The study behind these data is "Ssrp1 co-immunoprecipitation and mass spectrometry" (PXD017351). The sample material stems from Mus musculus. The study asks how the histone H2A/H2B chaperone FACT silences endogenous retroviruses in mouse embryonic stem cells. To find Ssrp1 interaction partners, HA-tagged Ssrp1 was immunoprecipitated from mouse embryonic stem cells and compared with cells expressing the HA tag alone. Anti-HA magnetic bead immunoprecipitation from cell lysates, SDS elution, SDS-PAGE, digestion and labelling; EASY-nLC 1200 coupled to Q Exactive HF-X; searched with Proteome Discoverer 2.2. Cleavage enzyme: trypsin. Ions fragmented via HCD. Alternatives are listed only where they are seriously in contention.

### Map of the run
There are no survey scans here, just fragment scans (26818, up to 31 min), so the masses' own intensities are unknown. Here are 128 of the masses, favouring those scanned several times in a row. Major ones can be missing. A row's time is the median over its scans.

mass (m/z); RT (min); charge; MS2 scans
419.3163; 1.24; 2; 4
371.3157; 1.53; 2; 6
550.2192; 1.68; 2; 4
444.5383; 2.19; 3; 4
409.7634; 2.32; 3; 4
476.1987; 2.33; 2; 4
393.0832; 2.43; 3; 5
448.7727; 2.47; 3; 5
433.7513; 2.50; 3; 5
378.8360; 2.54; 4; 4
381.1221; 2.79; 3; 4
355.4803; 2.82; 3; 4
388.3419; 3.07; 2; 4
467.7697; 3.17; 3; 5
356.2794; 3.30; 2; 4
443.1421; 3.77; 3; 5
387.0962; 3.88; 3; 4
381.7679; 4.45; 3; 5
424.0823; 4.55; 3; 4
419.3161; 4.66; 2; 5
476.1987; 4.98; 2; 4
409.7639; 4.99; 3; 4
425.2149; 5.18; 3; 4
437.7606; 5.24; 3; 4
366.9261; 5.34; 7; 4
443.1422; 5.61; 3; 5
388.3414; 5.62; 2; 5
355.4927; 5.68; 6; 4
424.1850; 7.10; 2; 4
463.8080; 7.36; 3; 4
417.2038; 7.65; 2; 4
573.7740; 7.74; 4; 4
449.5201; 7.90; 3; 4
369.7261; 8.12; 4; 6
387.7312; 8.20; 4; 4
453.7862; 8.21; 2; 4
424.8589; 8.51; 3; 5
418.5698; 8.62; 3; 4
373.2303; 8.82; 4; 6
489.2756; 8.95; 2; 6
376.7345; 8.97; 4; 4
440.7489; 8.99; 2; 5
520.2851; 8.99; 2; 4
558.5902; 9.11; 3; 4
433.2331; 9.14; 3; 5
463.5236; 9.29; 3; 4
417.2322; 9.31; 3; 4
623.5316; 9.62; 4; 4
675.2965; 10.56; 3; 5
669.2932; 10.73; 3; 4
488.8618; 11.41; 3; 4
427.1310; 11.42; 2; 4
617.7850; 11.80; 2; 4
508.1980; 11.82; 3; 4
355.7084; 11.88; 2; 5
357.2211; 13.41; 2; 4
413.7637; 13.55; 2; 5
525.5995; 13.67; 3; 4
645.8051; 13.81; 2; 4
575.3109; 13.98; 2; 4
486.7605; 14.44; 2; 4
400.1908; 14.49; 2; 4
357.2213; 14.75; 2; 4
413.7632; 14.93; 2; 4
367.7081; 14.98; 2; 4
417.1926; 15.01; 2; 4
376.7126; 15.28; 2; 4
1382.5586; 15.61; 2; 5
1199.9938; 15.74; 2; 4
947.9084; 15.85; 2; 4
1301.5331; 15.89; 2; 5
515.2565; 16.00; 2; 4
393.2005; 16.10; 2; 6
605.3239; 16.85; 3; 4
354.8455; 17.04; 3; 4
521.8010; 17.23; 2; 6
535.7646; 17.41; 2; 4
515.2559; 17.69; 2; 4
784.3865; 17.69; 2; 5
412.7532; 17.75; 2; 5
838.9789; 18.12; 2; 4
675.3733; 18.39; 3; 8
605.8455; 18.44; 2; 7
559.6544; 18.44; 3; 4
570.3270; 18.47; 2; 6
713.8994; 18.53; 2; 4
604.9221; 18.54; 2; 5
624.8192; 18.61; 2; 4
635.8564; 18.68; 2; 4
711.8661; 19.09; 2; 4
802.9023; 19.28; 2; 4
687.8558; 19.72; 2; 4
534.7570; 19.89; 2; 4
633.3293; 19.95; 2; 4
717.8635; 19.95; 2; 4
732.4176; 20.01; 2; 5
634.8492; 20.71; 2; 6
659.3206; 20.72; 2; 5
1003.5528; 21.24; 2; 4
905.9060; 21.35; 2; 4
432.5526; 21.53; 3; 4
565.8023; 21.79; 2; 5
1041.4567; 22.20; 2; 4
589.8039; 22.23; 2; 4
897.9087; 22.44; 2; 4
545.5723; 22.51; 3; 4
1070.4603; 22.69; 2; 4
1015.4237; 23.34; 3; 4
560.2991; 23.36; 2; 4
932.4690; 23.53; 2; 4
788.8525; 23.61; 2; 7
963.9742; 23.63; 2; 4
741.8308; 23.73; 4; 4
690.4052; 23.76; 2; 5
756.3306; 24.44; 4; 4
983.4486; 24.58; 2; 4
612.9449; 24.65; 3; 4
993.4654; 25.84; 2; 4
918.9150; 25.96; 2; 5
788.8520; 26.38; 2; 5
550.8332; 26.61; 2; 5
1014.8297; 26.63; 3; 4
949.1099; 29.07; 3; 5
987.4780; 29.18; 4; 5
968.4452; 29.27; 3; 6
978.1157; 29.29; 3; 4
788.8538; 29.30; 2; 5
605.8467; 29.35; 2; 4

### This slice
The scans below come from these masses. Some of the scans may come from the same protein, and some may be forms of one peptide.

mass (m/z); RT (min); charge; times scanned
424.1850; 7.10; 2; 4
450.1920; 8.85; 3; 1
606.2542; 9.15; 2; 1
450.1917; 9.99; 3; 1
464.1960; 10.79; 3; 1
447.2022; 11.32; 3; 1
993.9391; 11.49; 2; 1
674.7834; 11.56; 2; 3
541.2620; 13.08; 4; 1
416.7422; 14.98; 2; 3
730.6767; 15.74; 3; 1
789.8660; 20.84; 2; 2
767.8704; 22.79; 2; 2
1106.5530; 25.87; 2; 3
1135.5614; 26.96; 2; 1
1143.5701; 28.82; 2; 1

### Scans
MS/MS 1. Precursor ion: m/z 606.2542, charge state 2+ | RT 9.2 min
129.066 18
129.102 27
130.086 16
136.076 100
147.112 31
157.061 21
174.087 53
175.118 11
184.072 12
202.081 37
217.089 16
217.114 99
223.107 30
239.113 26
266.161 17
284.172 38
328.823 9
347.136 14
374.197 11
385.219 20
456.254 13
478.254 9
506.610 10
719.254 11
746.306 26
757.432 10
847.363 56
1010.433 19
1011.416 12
Annotation:
- 129.102: y1-H2O
- 130.086: y1-NH3
- 136.076: imm(Y)
- 147.112: y1
- 174.087: a2
- 184.072: b2-H2O
- 202.081: b2
- 239.113: internal TH
- 266.161: y2-H2O
- 284.172: y2
- 347.136: b3-H2O
- 385.219: y3
- 456.254: y4
- 746.306: y6
- 847.363: y7
- 1010.433: y8
Peptide: NSYTC[+58.0055]EATHK
How sure: 90%
Runners-up: none
Protein: Immunoglobulin kappa constant (Igkc, P01837)

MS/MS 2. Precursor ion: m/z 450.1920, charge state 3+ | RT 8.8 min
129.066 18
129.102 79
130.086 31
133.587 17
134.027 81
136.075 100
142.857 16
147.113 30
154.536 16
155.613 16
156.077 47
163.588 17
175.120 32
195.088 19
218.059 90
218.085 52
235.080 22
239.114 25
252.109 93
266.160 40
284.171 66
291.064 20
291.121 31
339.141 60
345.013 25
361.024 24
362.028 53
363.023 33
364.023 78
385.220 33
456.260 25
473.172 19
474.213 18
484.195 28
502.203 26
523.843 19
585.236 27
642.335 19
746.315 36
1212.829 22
Relative to scan 1, the neutral mass is about 137.06 Da heavier. Recurring here: that scan's y1, y2, y3, y4 and y6. Shifted by that mass: scan 1's b2 to 339.141 (b3 here).
Annotation:
- 129.102: y1-H2O
- 130.086: y1-NH3
- 136.075: imm(Y)
- 147.113: y1
- 235.080: b2-NH3
- 252.109: b2
- 266.160: y2-H2O
- 284.171: y2
- 339.141: b3
- 385.220: y3
- 456.260: y4
- 484.195: b4-H2O
- 502.203: b4
- 585.236: b5-H2O
- 746.315: y6
Peptide: HNSYTC[+58.0055]EATHK
How sure: 90%
Runners-up: none
Protein: Immunoglobulin kappa constant (Igkc, P01837)

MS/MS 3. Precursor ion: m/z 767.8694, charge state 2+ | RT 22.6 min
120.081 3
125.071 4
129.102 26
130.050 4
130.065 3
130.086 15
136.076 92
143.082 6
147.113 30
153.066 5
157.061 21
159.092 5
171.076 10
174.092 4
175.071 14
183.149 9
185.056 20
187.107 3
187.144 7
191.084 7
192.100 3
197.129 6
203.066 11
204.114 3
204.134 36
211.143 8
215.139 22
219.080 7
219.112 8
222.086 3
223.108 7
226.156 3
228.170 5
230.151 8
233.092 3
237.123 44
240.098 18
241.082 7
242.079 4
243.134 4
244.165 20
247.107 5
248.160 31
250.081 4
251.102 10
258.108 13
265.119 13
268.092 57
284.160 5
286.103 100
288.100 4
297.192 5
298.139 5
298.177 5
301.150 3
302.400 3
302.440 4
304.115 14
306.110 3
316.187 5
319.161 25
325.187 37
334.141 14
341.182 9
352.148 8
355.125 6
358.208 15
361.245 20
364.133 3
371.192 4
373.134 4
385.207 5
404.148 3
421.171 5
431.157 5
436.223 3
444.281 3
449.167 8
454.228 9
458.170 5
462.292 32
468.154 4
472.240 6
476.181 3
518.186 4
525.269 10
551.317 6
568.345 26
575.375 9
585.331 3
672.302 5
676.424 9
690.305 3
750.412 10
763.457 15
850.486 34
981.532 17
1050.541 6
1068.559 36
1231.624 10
Annotation:
- 129.102: y1-H2O
- 130.086: y1-NH3
- 136.076: imm(Y)
- 147.113: y1
- 175.071: a2
- 185.056: b2-H2O
- 187.144: internal TL-CO
- 191.084: internal SM-CO
- 197.129: internal TL-H2O
- 203.066: b2
- 215.139: internal TL
- 219.080: internal SM
- 223.108: internal YS-CO
- 230.151: y2-H2O
- 233.092: internal YS-H2O
- 237.123: internal TY-CO
- 247.107: internal TY-H2O
- 248.160: y2
- 251.102: internal YS
- 265.119: internal TY
- 286.103: b3-H2O
- 288.100: internal SMS-H2O
- 298.177: internal TLT-H2O
- 304.115: b3
- 306.110: internal SMS
- 316.187: internal TLT
- 334.141: internal STY-H2O
- 352.148: internal STY
- 361.245: y3
- 444.281: y4-H2O
- 449.167: b4-H2O
- 462.292: y4
- 575.375: y5
- 676.424: y6
- 763.457: y7
- 850.486: y8
- 981.532: y9
- 1050.541: y10-H2O
- 1068.559: y10
- 1231.624: y11
Peptide: DSTYSMSSTLTLTK
How sure: 99%
Runners-up: none
Protein: Immunoglobulin kappa constant (Igkc, P01837)

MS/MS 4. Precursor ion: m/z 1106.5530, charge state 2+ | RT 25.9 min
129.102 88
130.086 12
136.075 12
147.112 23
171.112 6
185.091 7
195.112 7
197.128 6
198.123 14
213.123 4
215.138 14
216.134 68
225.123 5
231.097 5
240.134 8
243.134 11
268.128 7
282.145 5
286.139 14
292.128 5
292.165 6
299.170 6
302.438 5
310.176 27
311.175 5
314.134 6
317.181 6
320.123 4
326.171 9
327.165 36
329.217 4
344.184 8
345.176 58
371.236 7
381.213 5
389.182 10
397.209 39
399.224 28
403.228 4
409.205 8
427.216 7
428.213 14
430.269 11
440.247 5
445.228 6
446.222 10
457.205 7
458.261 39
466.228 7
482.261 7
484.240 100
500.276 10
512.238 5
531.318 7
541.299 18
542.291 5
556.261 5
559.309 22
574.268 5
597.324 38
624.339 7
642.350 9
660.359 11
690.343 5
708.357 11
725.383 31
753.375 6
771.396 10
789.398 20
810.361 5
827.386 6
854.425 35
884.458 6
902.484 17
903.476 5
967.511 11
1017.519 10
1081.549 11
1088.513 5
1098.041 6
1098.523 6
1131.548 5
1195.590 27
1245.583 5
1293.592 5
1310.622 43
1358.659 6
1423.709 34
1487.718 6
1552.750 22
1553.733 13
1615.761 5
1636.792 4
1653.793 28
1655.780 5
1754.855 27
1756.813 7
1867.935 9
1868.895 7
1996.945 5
Annotation:
- 129.102: y1-H2O
- 130.086: y1-NH3
- 136.075: imm(Y)
- 147.112: y1
- 197.128: internal LT-H2O
- 198.123: b2-H2O
- 215.138: internal LT
- 216.134: b2
- 225.123: internal EL-H2O
- 231.097: internal TE
- 243.134: internal EL
- 292.165: y2-H2O
- 310.176: y2
- 317.181: a3
- 326.171: internal ELT-H2O
- 327.165: b3-H2O
- 344.184: internal ELT
- 345.176: b3
- 397.209: y3
- 430.269: a4
- 440.247: b4-H2O
- 445.228: internal ELTT
- 457.205: internal IDNN
- 458.261: b4
- 466.228: y4-H2O
- 484.240: y4
- 541.299: b5-H2O
- 559.309: b5
- 597.324: y5
- 642.350: b6-H2O
- 660.359: b6
- 708.357: y6-NH3
- 725.383: y6
- 771.396: b7-H2O
- 789.398: b7
- 854.425: y7
- 902.484: b8
- 967.511: y8
- 1017.519: b9
- 1081.549: y9
- 1098.041: precursor-NH3^2
- 1131.548: b10
- 1195.590: y10
- 1245.583: b11
- 1293.592: y11-NH3
- 1310.622: y11
- 1423.709: y12
- 1487.718: b13
- 1552.750: y13
- 1615.761: b14
- 1653.793: y14
- 1754.855: y15
- 1867.935: y16
- 1996.945: y17
Peptide: SKELTTEIDNNIEQISSYK
How sure: 99%
Runners-up: none
Protein: Keratin, type I cytoskeletal 10 (KRT10, P13645, Homo sapiens) (or a close relative), a common contaminant

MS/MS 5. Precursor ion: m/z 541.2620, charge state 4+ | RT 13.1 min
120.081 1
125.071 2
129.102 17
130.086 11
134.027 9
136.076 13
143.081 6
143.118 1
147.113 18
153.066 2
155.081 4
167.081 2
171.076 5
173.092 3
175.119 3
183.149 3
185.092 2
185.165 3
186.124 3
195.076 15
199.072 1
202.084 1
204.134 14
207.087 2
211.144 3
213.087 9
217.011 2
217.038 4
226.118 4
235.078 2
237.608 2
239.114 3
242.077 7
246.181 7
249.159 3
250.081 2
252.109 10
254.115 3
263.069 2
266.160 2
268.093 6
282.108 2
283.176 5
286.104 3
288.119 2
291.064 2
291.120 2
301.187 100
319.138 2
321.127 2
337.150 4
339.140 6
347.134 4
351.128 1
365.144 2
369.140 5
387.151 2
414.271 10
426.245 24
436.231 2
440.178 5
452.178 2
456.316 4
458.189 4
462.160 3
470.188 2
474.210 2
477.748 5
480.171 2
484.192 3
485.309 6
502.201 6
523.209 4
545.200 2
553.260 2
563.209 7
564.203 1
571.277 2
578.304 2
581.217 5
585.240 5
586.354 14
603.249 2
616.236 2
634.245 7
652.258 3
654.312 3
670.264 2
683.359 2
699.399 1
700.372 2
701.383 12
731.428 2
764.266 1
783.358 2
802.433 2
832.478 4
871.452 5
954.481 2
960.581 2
Against scan 2, this peptide measures about 813.46 Da heavier. Shared peaks include scan 2's b2, b3, b4 and y1.
Annotation:
- 129.102: y1-H2O
- 130.086: y1-NH3
- 136.076: imm(Y)
- 147.113: y1
- 246.181: y2
- 252.109: b2
- 321.127: b3-H2O
- 339.140: b3
- 456.316: y4
- 474.210: a4
- 484.192: b4-H2O
- 502.201: b4
- 585.240: b5-H2O
- 603.249: b5
- 731.428: y7
- 764.266: b6
- 832.478: y8
- 960.581: y9
Peptide: HNSYTC[+58.0055]EATHKTSTSPIVK
How sure: 90%
Runners-up: none
Protein: Immunoglobulin kappa constant (Igkc, P01837)

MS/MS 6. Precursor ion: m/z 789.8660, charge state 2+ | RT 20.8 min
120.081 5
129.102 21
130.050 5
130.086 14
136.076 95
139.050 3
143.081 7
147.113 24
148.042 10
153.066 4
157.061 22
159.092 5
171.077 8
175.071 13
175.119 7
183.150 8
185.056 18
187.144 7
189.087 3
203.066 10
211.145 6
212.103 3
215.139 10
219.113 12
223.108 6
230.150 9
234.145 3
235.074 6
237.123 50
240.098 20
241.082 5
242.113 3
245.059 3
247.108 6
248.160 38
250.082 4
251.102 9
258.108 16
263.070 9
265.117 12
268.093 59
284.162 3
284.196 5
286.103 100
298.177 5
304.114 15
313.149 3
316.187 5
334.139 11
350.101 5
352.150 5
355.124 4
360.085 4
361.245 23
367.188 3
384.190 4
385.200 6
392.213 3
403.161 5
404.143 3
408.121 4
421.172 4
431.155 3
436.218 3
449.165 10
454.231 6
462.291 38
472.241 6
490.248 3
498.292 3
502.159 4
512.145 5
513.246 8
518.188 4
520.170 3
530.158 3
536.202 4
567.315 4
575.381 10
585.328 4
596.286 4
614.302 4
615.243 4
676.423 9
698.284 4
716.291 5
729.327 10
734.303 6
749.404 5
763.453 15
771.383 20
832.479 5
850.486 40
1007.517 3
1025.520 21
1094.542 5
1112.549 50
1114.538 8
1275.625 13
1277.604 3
Compared with scan 3, the neutral mass is about 43.99 Da heavier. The peaks in common include that scan's y1, y2, y3, y4, y5, y6, y7 and y8. Moved by the same mass: that scan's y10 to 1112.549.
Annotation:
- 129.102: y1-H2O
- 130.086: y1-NH3
- 136.076: imm(Y)
- 147.113: y1
- 171.077: internal ST-H2O
- 175.071: a2
- 185.056: b2-H2O
- 187.144: internal TL-CO
- 189.087: internal ST
- 203.066: b2
- 215.139: internal TL
- 230.150: y2-H2O
- 235.074: internal M[+15.9949]S
- 237.123: internal TY-CO
- 245.059: internal S[+27.9949]M[+15.9949]-H2O
- 247.108: internal TY-H2O
- 248.160: y2
- 263.070: internal S[+27.9949]M[+15.9949]
- 265.117: internal TY
- 286.103: b3-H2O
- 298.177: internal TLT-H2O
- 304.114: b3
- 316.187: internal TLT
- 334.139: internal STY-H2O
- 350.101: internal S[+27.9949]M[+15.9949]S
- 352.150: internal STY
- 361.245: y3
- 449.165: b4-H2O
- 462.291: y4
- 575.381: y5
- 676.423: y6
- 763.453: y7
- 832.479: y8-H2O
- 850.486: y8
- 1094.542: y10-H2O
- 1112.549: y10
Peptide: DSTYS[+27.9949]M[+15.9949]SSTLTLTK
How sure: 60%
Runners-up: DSTYSM[+15.9949]S[+27.9949]STLTLTK (30%)
The doubt is over which residue is modified.
Protein: Immunoglobulin kappa constant (Igkc, P01837)

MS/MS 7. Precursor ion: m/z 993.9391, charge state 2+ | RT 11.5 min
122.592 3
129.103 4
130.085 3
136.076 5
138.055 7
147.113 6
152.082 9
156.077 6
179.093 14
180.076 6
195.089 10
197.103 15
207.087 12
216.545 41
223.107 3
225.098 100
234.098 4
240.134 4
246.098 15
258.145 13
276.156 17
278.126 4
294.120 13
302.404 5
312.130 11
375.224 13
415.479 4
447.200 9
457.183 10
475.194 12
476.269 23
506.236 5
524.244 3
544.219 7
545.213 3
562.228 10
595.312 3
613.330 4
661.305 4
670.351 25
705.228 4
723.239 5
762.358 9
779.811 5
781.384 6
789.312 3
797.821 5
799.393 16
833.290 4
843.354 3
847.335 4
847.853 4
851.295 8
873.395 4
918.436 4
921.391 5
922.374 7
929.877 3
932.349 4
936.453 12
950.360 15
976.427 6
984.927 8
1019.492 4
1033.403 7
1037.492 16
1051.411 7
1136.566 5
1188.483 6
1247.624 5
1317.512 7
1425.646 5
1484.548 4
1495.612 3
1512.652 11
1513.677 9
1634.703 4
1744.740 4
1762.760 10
Annotation:
- 129.103: y1-H2O
- 130.085: y1-NH3
- 136.076: imm(Y)
- 147.113: y1
- 195.089: internal GH
- 197.103: a2
- 207.087: b2-H2O
- 225.098: b2
- 258.145: y2-H2O
- 276.156: y2
- 294.120: b3-H2O
- 312.130: b3
- 375.224: y3
- 447.200: a4
- 457.183: b4-H2O
- 475.194: b4
- 476.269: y4
- 544.219: b5-H2O
- 562.228: b5
- 595.312: y5-H2O
- 613.330: y5
- 670.351: y6
- 705.228: b6-H2O
- 723.239: b6
- 781.384: y7-H2O
- 797.821: b14-H2O^2
- 799.393: y7
- 833.290: b7-H2O
- 847.853: b15-NH3^2
- 851.295: b7
- 918.436: y8-H2O
- 922.374: a8
- 932.349: b8-H2O
- 936.453: y8
- 950.360: b8
- 984.927: precursor-H2O^2
- 1019.492: y9-H2O
- 1033.403: b9-H2O
- 1037.492: y9
- 1051.411: b9
- 1136.566: y10
- 1188.483: b10
- 1317.512: b11
- 1425.646: y12
- 1512.652: y13
- 1744.740: y15-H2O
- 1762.760: y15
Peptide: HSSYSC[+58.0055]QVTHEGHTVEK
How sure: 90%
Runners-up: none
Protein: Anti-human Langerin 2G3 lambda chain (G0YP42)

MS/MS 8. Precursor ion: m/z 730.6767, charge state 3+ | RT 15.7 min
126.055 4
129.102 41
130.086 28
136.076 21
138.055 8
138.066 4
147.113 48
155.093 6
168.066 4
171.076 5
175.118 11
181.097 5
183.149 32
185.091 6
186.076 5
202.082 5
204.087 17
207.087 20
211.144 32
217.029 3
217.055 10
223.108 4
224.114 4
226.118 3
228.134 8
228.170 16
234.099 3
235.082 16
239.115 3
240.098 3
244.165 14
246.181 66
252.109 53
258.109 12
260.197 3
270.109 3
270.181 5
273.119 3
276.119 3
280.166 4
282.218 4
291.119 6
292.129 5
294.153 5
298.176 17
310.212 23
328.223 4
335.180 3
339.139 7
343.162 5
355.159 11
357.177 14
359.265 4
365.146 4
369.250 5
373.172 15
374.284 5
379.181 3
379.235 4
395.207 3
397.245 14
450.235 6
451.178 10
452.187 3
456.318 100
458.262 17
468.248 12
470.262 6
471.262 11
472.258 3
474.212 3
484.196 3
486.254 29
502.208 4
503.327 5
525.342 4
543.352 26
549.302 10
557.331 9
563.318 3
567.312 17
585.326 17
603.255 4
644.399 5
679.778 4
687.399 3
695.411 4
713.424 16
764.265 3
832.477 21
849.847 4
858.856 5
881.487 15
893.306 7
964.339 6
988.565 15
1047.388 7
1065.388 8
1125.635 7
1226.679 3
Annotation:
- 129.102: y1-H2O
- 130.086: y1-NH3
- 136.076: imm(Y)
- 147.113: y1
- 183.149: internal PI-CO
- 185.091: internal SP
- 202.082: internal NS
- 211.144: internal PI
- 224.114: a2
- 228.170: y2-H2O
- 234.099: b2-H2O
- 235.082: b2-NH3
- 239.115: internal TH
- 246.181: y2
- 252.109: b2
- 258.109: internal STS-H2O
- 276.119: internal STS
- 280.166: internal SPI-H2O
- 294.153: internal HK[+27.9949]
- 298.176: internal SPI
- 310.212: internal PIV
- 339.139: b3
- 359.265: y3
- 365.146: internal NSY
- 373.172: internal STSP
- 397.245: internal SPIV
- 456.318: y4
- 474.212: a4
- 484.196: b4-H2O
- 502.208: b4
- 525.342: y5-H2O
- 543.352: y5
- 563.318: y10^2
- 603.255: b5
- 644.399: y6
- 679.778: b11^2
- 713.424: y7-H2O
- 764.265: b6
- 832.477: y8
- 858.856: b15-H2O^2
- 893.306: b7
- 964.339: b8
- 988.565: y9
- 1047.388: b9-H2O
- 1065.388: b9
- 1125.635: y10
- 1226.679: y11
Peptide: HNSYTC[+58.0055]EATHK[+27.9949]TSTSPIVK
How sure: 40%
Runners-up: other (60%)
Protein: Immunoglobulin kappa constant (Igkc, P01837), if the peptide is right

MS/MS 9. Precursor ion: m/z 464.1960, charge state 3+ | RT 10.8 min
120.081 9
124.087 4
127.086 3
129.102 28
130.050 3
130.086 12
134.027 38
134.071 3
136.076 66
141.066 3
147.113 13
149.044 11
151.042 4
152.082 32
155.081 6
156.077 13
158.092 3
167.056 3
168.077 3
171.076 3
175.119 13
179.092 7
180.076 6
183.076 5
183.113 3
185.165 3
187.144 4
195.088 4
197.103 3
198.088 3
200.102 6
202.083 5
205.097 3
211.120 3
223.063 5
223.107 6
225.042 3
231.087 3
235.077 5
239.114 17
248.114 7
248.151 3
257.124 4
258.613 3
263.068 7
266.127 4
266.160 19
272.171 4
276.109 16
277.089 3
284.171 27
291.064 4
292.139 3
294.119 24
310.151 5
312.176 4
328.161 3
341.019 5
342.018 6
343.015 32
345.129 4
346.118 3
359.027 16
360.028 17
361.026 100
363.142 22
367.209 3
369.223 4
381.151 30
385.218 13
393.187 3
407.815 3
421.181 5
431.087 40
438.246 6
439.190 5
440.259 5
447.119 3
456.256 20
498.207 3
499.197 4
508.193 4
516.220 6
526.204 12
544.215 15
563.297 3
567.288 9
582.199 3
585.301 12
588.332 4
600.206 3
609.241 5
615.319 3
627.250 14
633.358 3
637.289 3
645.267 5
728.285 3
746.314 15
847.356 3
Annotation:
- 129.102: y1-H2O
- 130.086: y1-NH3
- 136.076: imm(Y)
- 147.113: y1
- 152.082: a1
- 180.076: b1
- 266.127: a2
- 266.160: y2-H2O
- 276.109: b2-H2O
- 277.089: b2-NH3
- 284.171: y2
- 292.139: internal ATH-H2O
- 294.119: b2
- 310.151: internal ATH
- 363.142: b3-H2O
- 367.209: y3-H2O
- 381.151: b3
- 385.218: y3
- 438.246: y4-H2O
- 439.190: internal EATH
- 456.256: y4
- 516.220: a4
- 526.204: b4-H2O
- 544.215: b4
- 567.288: y5-H2O
- 585.301: y5
- 627.250: b5-H2O
- 645.267: b5
- 746.314: y6
- 847.356: y7
Peptide: [+42.0106]-HNSYTC[+58.0055]EATHK
How sure: 40%
Runners-up: other (60%)
Protein: Immunoglobulin kappa constant (Igkc, P01837), if the peptide is right

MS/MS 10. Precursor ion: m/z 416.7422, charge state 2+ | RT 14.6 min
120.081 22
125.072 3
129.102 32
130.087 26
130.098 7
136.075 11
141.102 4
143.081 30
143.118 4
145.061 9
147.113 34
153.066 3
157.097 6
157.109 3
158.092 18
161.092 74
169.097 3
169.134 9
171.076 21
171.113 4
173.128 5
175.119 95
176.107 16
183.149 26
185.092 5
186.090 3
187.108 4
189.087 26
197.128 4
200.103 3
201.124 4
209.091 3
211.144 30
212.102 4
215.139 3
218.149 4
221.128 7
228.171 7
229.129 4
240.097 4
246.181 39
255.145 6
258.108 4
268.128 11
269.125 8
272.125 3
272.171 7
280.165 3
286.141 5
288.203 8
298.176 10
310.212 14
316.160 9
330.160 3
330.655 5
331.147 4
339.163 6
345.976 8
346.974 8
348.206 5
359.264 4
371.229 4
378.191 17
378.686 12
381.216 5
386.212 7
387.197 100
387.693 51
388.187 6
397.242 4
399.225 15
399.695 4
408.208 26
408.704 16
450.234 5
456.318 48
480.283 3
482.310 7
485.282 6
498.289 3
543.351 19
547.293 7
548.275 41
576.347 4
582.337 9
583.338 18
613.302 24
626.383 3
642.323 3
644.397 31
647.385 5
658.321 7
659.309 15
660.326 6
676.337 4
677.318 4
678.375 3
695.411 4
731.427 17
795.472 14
Relative to scan 5, the neutral mass is about 1329.55 Da lighter. Shared peaks include scan 5's y1, y2, y4 and y7.
Annotation:
- 129.102: y1-H2O
- 130.087: y1-NH3
- 147.113: y1
- 161.092: a2
- 171.076: b2-H2O
- 189.087: b2
- 228.171: y2-H2O
- 246.181: y2
- 268.128: internal TSP-H2O
- 272.125: b3-H2O
- 280.165: internal SPI-H2O
- 286.141: internal TSP
- 298.176: internal SPI
- 310.212: internal PIV
- 359.264: y3
- 397.242: internal SPIV
- 399.225: internal TSPI
- 456.318: y4
- 543.351: y5
- 626.383: y6-H2O
- 644.397: y6
- 731.427: y7
Peptide: TSTSPIVK
How sure: 99%
Runners-up: none
Protein: Immunoglobulin kappa constant (Igkc, P01837)

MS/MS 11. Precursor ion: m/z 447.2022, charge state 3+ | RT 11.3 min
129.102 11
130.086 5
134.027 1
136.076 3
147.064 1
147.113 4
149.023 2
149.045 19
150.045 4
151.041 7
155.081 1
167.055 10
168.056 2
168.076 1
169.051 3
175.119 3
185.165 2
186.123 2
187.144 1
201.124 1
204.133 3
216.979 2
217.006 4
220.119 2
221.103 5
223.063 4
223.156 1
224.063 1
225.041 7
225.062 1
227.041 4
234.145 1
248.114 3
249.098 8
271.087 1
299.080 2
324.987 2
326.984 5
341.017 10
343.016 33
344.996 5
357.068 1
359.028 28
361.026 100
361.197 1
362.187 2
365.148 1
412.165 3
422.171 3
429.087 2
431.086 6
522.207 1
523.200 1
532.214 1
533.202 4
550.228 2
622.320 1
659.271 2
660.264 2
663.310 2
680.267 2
Annotation:
- 129.102: y1-H2O
- 130.086: y1-NH3
- 147.113: y1
- 186.123: y2-H2O
- 204.133: y2
- 248.114: b2-H2O
- 249.098: b2-NH3
- 361.197: b3-H2O
- 365.148: y3
- 422.171: y4
- 522.207: b4-H2O
- 523.200: b4-NH3
- 533.202: y5-NH3
- 550.228: y5
- 659.271: b5-H2O
- 663.310: y6
Peptide: QHIC[+58.0055]HIQGC[+58.0055]GK
How sure: 90%
Runners-up: none
Protein: Transcription factor Sp1 (Sp1, O89090)

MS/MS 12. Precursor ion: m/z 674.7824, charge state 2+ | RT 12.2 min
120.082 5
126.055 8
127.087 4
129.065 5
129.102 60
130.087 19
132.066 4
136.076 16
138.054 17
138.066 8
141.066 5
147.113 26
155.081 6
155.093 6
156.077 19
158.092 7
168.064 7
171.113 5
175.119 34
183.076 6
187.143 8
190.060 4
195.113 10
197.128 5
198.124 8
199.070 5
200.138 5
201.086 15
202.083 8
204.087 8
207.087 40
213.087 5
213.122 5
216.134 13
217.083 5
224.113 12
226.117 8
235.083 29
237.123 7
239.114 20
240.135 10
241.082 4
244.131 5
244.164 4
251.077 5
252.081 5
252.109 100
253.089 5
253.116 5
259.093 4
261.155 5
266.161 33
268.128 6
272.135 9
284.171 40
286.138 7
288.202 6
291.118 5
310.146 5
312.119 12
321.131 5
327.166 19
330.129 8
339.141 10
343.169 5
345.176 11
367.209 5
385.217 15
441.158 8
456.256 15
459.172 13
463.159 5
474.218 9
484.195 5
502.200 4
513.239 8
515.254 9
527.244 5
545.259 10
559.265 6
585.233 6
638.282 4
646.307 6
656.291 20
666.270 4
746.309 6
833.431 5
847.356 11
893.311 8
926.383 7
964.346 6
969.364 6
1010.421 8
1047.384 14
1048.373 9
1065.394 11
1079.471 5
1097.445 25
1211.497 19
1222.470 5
Same neutral mass as scan 2, in a different charge state, but 3 min later. The peaks in common include that scan's b2, b3, b4, y1, y2, y3, y4 and y6.
Annotation:
- 129.102: y1-H2O
- 130.087: y1-NH3
- 136.076: imm(Y)
- 147.113: y1
- 224.113: a2
- 235.083: b2-NH3
- 252.109: b2
- 266.161: y2-H2O
- 284.171: y2
- 321.131: b3-H2O
- 339.141: b3
- 367.209: y3-H2O
- 385.217: y3
- 456.256: y4
- 484.195: b4-H2O
- 502.200: b4
- 585.233: b5-H2O
- 666.270: precursor-NH3^2
- 746.309: y6
- 847.356: y7
- 893.311: b7
- 964.346: b8
- 1010.421: y8
- 1047.384: b9-H2O
- 1048.373: b9-NH3
- 1065.394: b9
- 1097.445: y9
- 1211.497: y10
Peptide: HNSYTC[+58.0055]EATHK
How sure: 90%
Runners-up: none
Protein: Immunoglobulin kappa constant (Igkc, P01837)

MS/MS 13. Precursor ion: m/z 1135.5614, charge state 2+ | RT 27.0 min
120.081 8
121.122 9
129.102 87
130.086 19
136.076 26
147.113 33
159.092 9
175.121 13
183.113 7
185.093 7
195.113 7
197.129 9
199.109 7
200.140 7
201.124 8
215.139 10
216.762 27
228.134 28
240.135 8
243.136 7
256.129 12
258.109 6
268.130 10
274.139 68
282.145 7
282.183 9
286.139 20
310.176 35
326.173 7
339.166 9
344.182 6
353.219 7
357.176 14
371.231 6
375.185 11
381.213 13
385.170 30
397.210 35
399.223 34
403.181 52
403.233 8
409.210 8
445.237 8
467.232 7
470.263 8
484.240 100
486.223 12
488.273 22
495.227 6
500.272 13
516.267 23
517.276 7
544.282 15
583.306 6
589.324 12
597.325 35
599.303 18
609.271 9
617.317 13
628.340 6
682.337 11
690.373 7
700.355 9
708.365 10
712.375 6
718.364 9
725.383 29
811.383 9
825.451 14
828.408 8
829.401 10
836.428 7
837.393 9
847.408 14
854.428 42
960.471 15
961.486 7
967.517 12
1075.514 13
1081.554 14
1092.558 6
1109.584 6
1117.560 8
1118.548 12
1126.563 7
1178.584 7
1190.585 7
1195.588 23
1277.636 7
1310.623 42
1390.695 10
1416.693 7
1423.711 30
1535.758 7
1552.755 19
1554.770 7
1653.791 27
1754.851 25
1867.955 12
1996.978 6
Against scan 4, the neutral mass is about 58.02 Da heavier. The peaks in common include that scan's y10, y11, y12, y13, y14, y15, y16 and y17. Moved by the same mass: that scan's b4 to 516.267, b5 to 617.317, b6 to 718.364, b7 to 847.408, b9 to 1075.514.
Annotation:
- 129.102: y1-H2O
- 130.086: y1-NH3
- 136.076: imm(Y)
- 147.113: y1
- 183.113: internal IS-H2O
- 197.129: internal LT-H2O
- 200.140: internal NI-CO
- 201.124: internal IS
- 215.139: internal LT
- 228.134: internal NI
- 243.136: internal EL
- 256.129: b2-H2O
- 258.109: internal EQ
- 274.139: b2
- 310.176: y2
- 326.173: internal ELT-H2O
- 339.166: internal NIE-H2O
- 344.182: internal ELT
- 357.176: internal NIE
- 375.185: a3
- 385.170: b3-H2O
- 397.210: y3
- 403.181: b3
- 484.240: y4
- 488.273: a4
- 516.267: b4
- 589.324: a5
- 597.325: y5
- 599.303: b5-H2O
- 617.317: b5
- 690.373: a6
- 700.355: b6-H2O
- 708.365: y6-NH3
- 718.364: b6
- 725.383: y6
- 829.401: b7-H2O
- 836.428: y7-H2O
- 837.393: b14^2
- 847.408: b7
- 854.428: y7
- 967.517: y8
- 1075.514: b9
- 1081.554: y9
- 1126.563: precursor-H2O^2
- 1178.584: y10-NH3
- 1195.588: y10
- 1310.623: y11
- 1416.693: b12
- 1423.711: y12
- 1552.755: y13
- 1653.791: y14
- 1754.851: y15
- 1867.955: y16
- 1996.978: y17
Peptide: SK[+58.0055]ELTTEIDNNIEQISSYK
How sure: 70%
Runners-up: other (30%)
Protein: Keratin, type I cytoskeletal 10 (KRT10, P13645, Homo sapiens) (or a close relative), a common contaminant, if the peptide is right

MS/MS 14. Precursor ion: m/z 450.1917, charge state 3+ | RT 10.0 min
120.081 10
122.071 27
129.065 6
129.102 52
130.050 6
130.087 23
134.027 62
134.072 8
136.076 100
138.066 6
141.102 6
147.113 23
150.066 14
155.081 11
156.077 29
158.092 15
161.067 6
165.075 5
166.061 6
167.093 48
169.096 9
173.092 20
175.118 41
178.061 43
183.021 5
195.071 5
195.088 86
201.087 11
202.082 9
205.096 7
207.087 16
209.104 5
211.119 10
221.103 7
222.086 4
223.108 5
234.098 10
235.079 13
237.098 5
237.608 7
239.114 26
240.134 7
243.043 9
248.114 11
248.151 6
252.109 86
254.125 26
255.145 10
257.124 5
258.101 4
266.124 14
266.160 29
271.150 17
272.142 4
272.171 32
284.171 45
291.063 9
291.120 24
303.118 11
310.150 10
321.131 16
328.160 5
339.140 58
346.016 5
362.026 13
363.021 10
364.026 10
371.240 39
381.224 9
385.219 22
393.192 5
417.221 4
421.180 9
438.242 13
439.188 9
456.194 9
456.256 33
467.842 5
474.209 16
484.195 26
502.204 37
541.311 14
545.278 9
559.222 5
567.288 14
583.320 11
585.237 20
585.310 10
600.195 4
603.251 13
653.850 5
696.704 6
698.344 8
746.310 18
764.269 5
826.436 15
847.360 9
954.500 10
Same precursor as scan 2. Shared peaks include that scan's b2, b3, b4, y1, y2, y3, y4 and y6.
Annotation:
- 129.102: y1-H2O
- 130.087: y1-NH3
- 136.076: imm(Y)
- 147.113: y1
- 161.067: b3-H2O^2
- 234.098: b2-H2O
- 235.079: b2-NH3
- 252.109: b2
- 266.160: y2-H2O
- 284.171: y2
- 310.150: internal ATH
- 321.131: b3-H2O
- 339.140: b3
- 385.219: y3
- 438.242: y4-H2O
- 456.256: y4
- 474.209: a4
- 484.195: b4-H2O
- 502.204: b4
- 567.288: y5-H2O
- 585.237: b5-H2O
- 603.251: b5
- 746.310: y6
- 764.269: b6
- 847.360: y7
Peptide: HNSYTC[+58.0055]EATHK
How sure: 90%
Runners-up: none
Protein: Immunoglobulin kappa constant (Igkc, P01837)

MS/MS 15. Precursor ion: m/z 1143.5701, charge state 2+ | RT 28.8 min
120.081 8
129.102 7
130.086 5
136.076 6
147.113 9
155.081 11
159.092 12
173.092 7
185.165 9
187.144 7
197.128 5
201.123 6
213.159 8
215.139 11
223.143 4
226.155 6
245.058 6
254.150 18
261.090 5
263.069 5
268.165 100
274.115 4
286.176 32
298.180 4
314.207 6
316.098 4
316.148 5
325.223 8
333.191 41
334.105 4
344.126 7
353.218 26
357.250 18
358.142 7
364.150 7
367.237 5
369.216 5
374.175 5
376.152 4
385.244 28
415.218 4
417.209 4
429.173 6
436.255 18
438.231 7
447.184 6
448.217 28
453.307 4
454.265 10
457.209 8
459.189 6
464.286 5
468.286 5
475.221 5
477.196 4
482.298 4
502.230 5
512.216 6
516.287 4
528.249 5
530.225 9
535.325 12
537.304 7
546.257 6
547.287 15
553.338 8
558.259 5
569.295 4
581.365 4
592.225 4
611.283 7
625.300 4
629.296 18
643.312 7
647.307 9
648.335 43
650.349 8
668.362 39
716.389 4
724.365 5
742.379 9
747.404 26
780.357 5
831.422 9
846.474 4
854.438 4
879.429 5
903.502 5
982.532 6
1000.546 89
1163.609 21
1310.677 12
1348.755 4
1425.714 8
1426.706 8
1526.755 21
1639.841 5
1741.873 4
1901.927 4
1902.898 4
Annotation:
- 120.081: imm(F)
- 129.102: y1-H2O
- 130.086: y1-NH3
- 136.076: imm(Y)
- 147.113: y1
- 155.081: b2-H2O
- 159.092: imm(W)
- 173.092: b2
- 185.165: internal LV-CO
- 187.144: internal TL-CO
- 197.128: internal TL-H2O
- 201.123: internal VT
- 213.159: internal LV
- 215.139: internal TL
- 245.058: internal C[+58.0055]T-H2O
- 254.150: internal PGV
- 261.090: internal VC[+58.0055]
- 263.069: internal C[+58.0055]T
- 268.165: b3-H2O
- 286.176: b3
- 314.207: internal TLV
- 316.148: internal TVD
- 333.191: y2
- 353.218: internal PGVV
- 357.250: a4
- 358.142: internal C[+58.0055]TI-H2O
- 364.150: internal TDF
- 367.237: b4-H2O
- 374.175: internal LVC[+58.0055]
- 376.152: internal C[+58.0055]TI
- 385.244: b4
- 415.218: internal VTVD
- 448.217: y3
- 454.265: internal PGVVT
- 475.221: internal TLVC[+58.0055]
- 502.230: internal TVDW
- 528.249: b5-H2O
- 546.257: b5
- 547.287: y4
- 553.338: internal PGVVTV
- 629.296: b6-H2O
- 647.307: b6
- 648.335: y5
- 742.379: b7-H2O
- 747.404: y6
- 846.474: y7
- 903.502: y8
- 982.532: y9-H2O
- 1000.546: y9
- 1163.609: y10
- 1310.677: y11
- 1425.714: y12
- 1426.706: y12 M+1
- 1526.755: y13
- 1639.841: y14
Peptide: ATLVC[+58.0055]TITDFYPGVVTVDWK
How sure: 90%
Runners-up: none
Protein: Anti-human Langerin 2G3 lambda chain (G0YP42)

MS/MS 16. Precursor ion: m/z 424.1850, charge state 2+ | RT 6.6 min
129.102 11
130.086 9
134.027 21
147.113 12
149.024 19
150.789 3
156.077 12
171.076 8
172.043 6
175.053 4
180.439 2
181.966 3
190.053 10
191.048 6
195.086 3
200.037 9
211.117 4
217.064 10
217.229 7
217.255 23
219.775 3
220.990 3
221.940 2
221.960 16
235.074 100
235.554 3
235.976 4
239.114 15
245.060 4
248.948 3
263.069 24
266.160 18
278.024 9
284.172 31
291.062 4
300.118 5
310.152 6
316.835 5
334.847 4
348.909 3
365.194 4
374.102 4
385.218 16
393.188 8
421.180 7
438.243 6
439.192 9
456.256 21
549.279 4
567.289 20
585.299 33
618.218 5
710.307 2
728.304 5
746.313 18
Against scan 1, this peptide measures about 364.14 Da lighter. Recurring here: that scan's y1, y2, y3, y4 and y6.
Annotation:
- 129.102: y1-H2O
- 130.086: y1-NH3
- 147.113: y1
- 211.117: internal TH-CO
- 235.074: a2
- 239.114: internal TH
- 245.060: b2-H2O
- 263.069: b2
- 266.160: y2-H2O
- 284.172: y2
- 291.062: internal C[+58.0055]E
- 310.152: internal ATH
- 374.102: b3-H2O
- 385.218: y3
- 438.243: y4-H2O
- 439.192: internal EATH
- 456.256: y4
- 567.289: y5-H2O
- 585.299: y5
- 728.304: y6-H2O
- 746.313: y6
Peptide: TC[+58.0055]EATHK
How sure: 90%
Runners-up: none
Protein: Immunoglobulin kappa constant (Igkc, P01837)

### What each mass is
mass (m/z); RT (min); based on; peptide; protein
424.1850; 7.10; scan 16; TC[+58.0055]EATHK; Igkc
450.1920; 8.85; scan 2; HNSYTC[+58.0055]EATHK; Igkc
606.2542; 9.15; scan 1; NSYTC[+58.0055]EATHK; Igkc
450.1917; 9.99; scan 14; HNSYTC[+58.0055]EATHK; Igkc
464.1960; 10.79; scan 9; [+42.0106]-HNSYTC[+58.0055]EATHK (only a guess); Igkc, if the peptide is right
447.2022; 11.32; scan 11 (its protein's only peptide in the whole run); QHIC[+58.0055]HIQGC[+58.0055]GK; Sp1 (rests on one peptide)
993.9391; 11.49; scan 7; HSSYSC[+58.0055]QVTHEGHTVEK; Anti-human Langerin 2G3 lambda chain (G0YP42)
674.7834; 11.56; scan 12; HNSYTC[+58.0055]EATHK; Igkc
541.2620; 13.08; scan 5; HNSYTC[+58.0055]EATHKTSTSPIVK; Igkc
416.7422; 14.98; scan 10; TSTSPIVK; Igkc
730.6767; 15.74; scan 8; HNSYTC[+58.0055]EATHK[+27.9949]TSTSPIVK (only a guess); Igkc, if the peptide is right
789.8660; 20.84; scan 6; DSTYS[+27.9949]M[+15.9949]SSTLTLTK (site uncertain); Igkc
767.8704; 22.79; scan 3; DSTYSMSSTLTLTK; Igkc
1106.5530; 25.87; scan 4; SKELTTEIDNNIEQISSYK; KRT10 of Homo sapiens (or a close relative), a contaminant
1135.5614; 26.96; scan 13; SK[+58.0055]ELTTEIDNNIEQISSYK (uncertain); KRT10 of Homo sapiens (or a close relative), a contaminant, if the peptide is right
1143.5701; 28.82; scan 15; ATLVC[+58.0055]TITDFYPGVVTVDWK; Anti-human Langerin 2G3 lambda chain (G0YP42)

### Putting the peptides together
- Scans 1, 2, 3, 5, 6, 10, 12, 14 and 16: 6 peptides of Immunoglobulin kappa constant (Igkc, P01837). These scans cover residues 63-76 and 82-100 of its 107 residues. Scans 8 and 9 may belong here too.
- Scans 7 and 15: 2 peptides of Anti-human Langerin 2G3 lambda chain (G0YP42). These scans cover residues 152-171 and 210-226 of its 234 residues.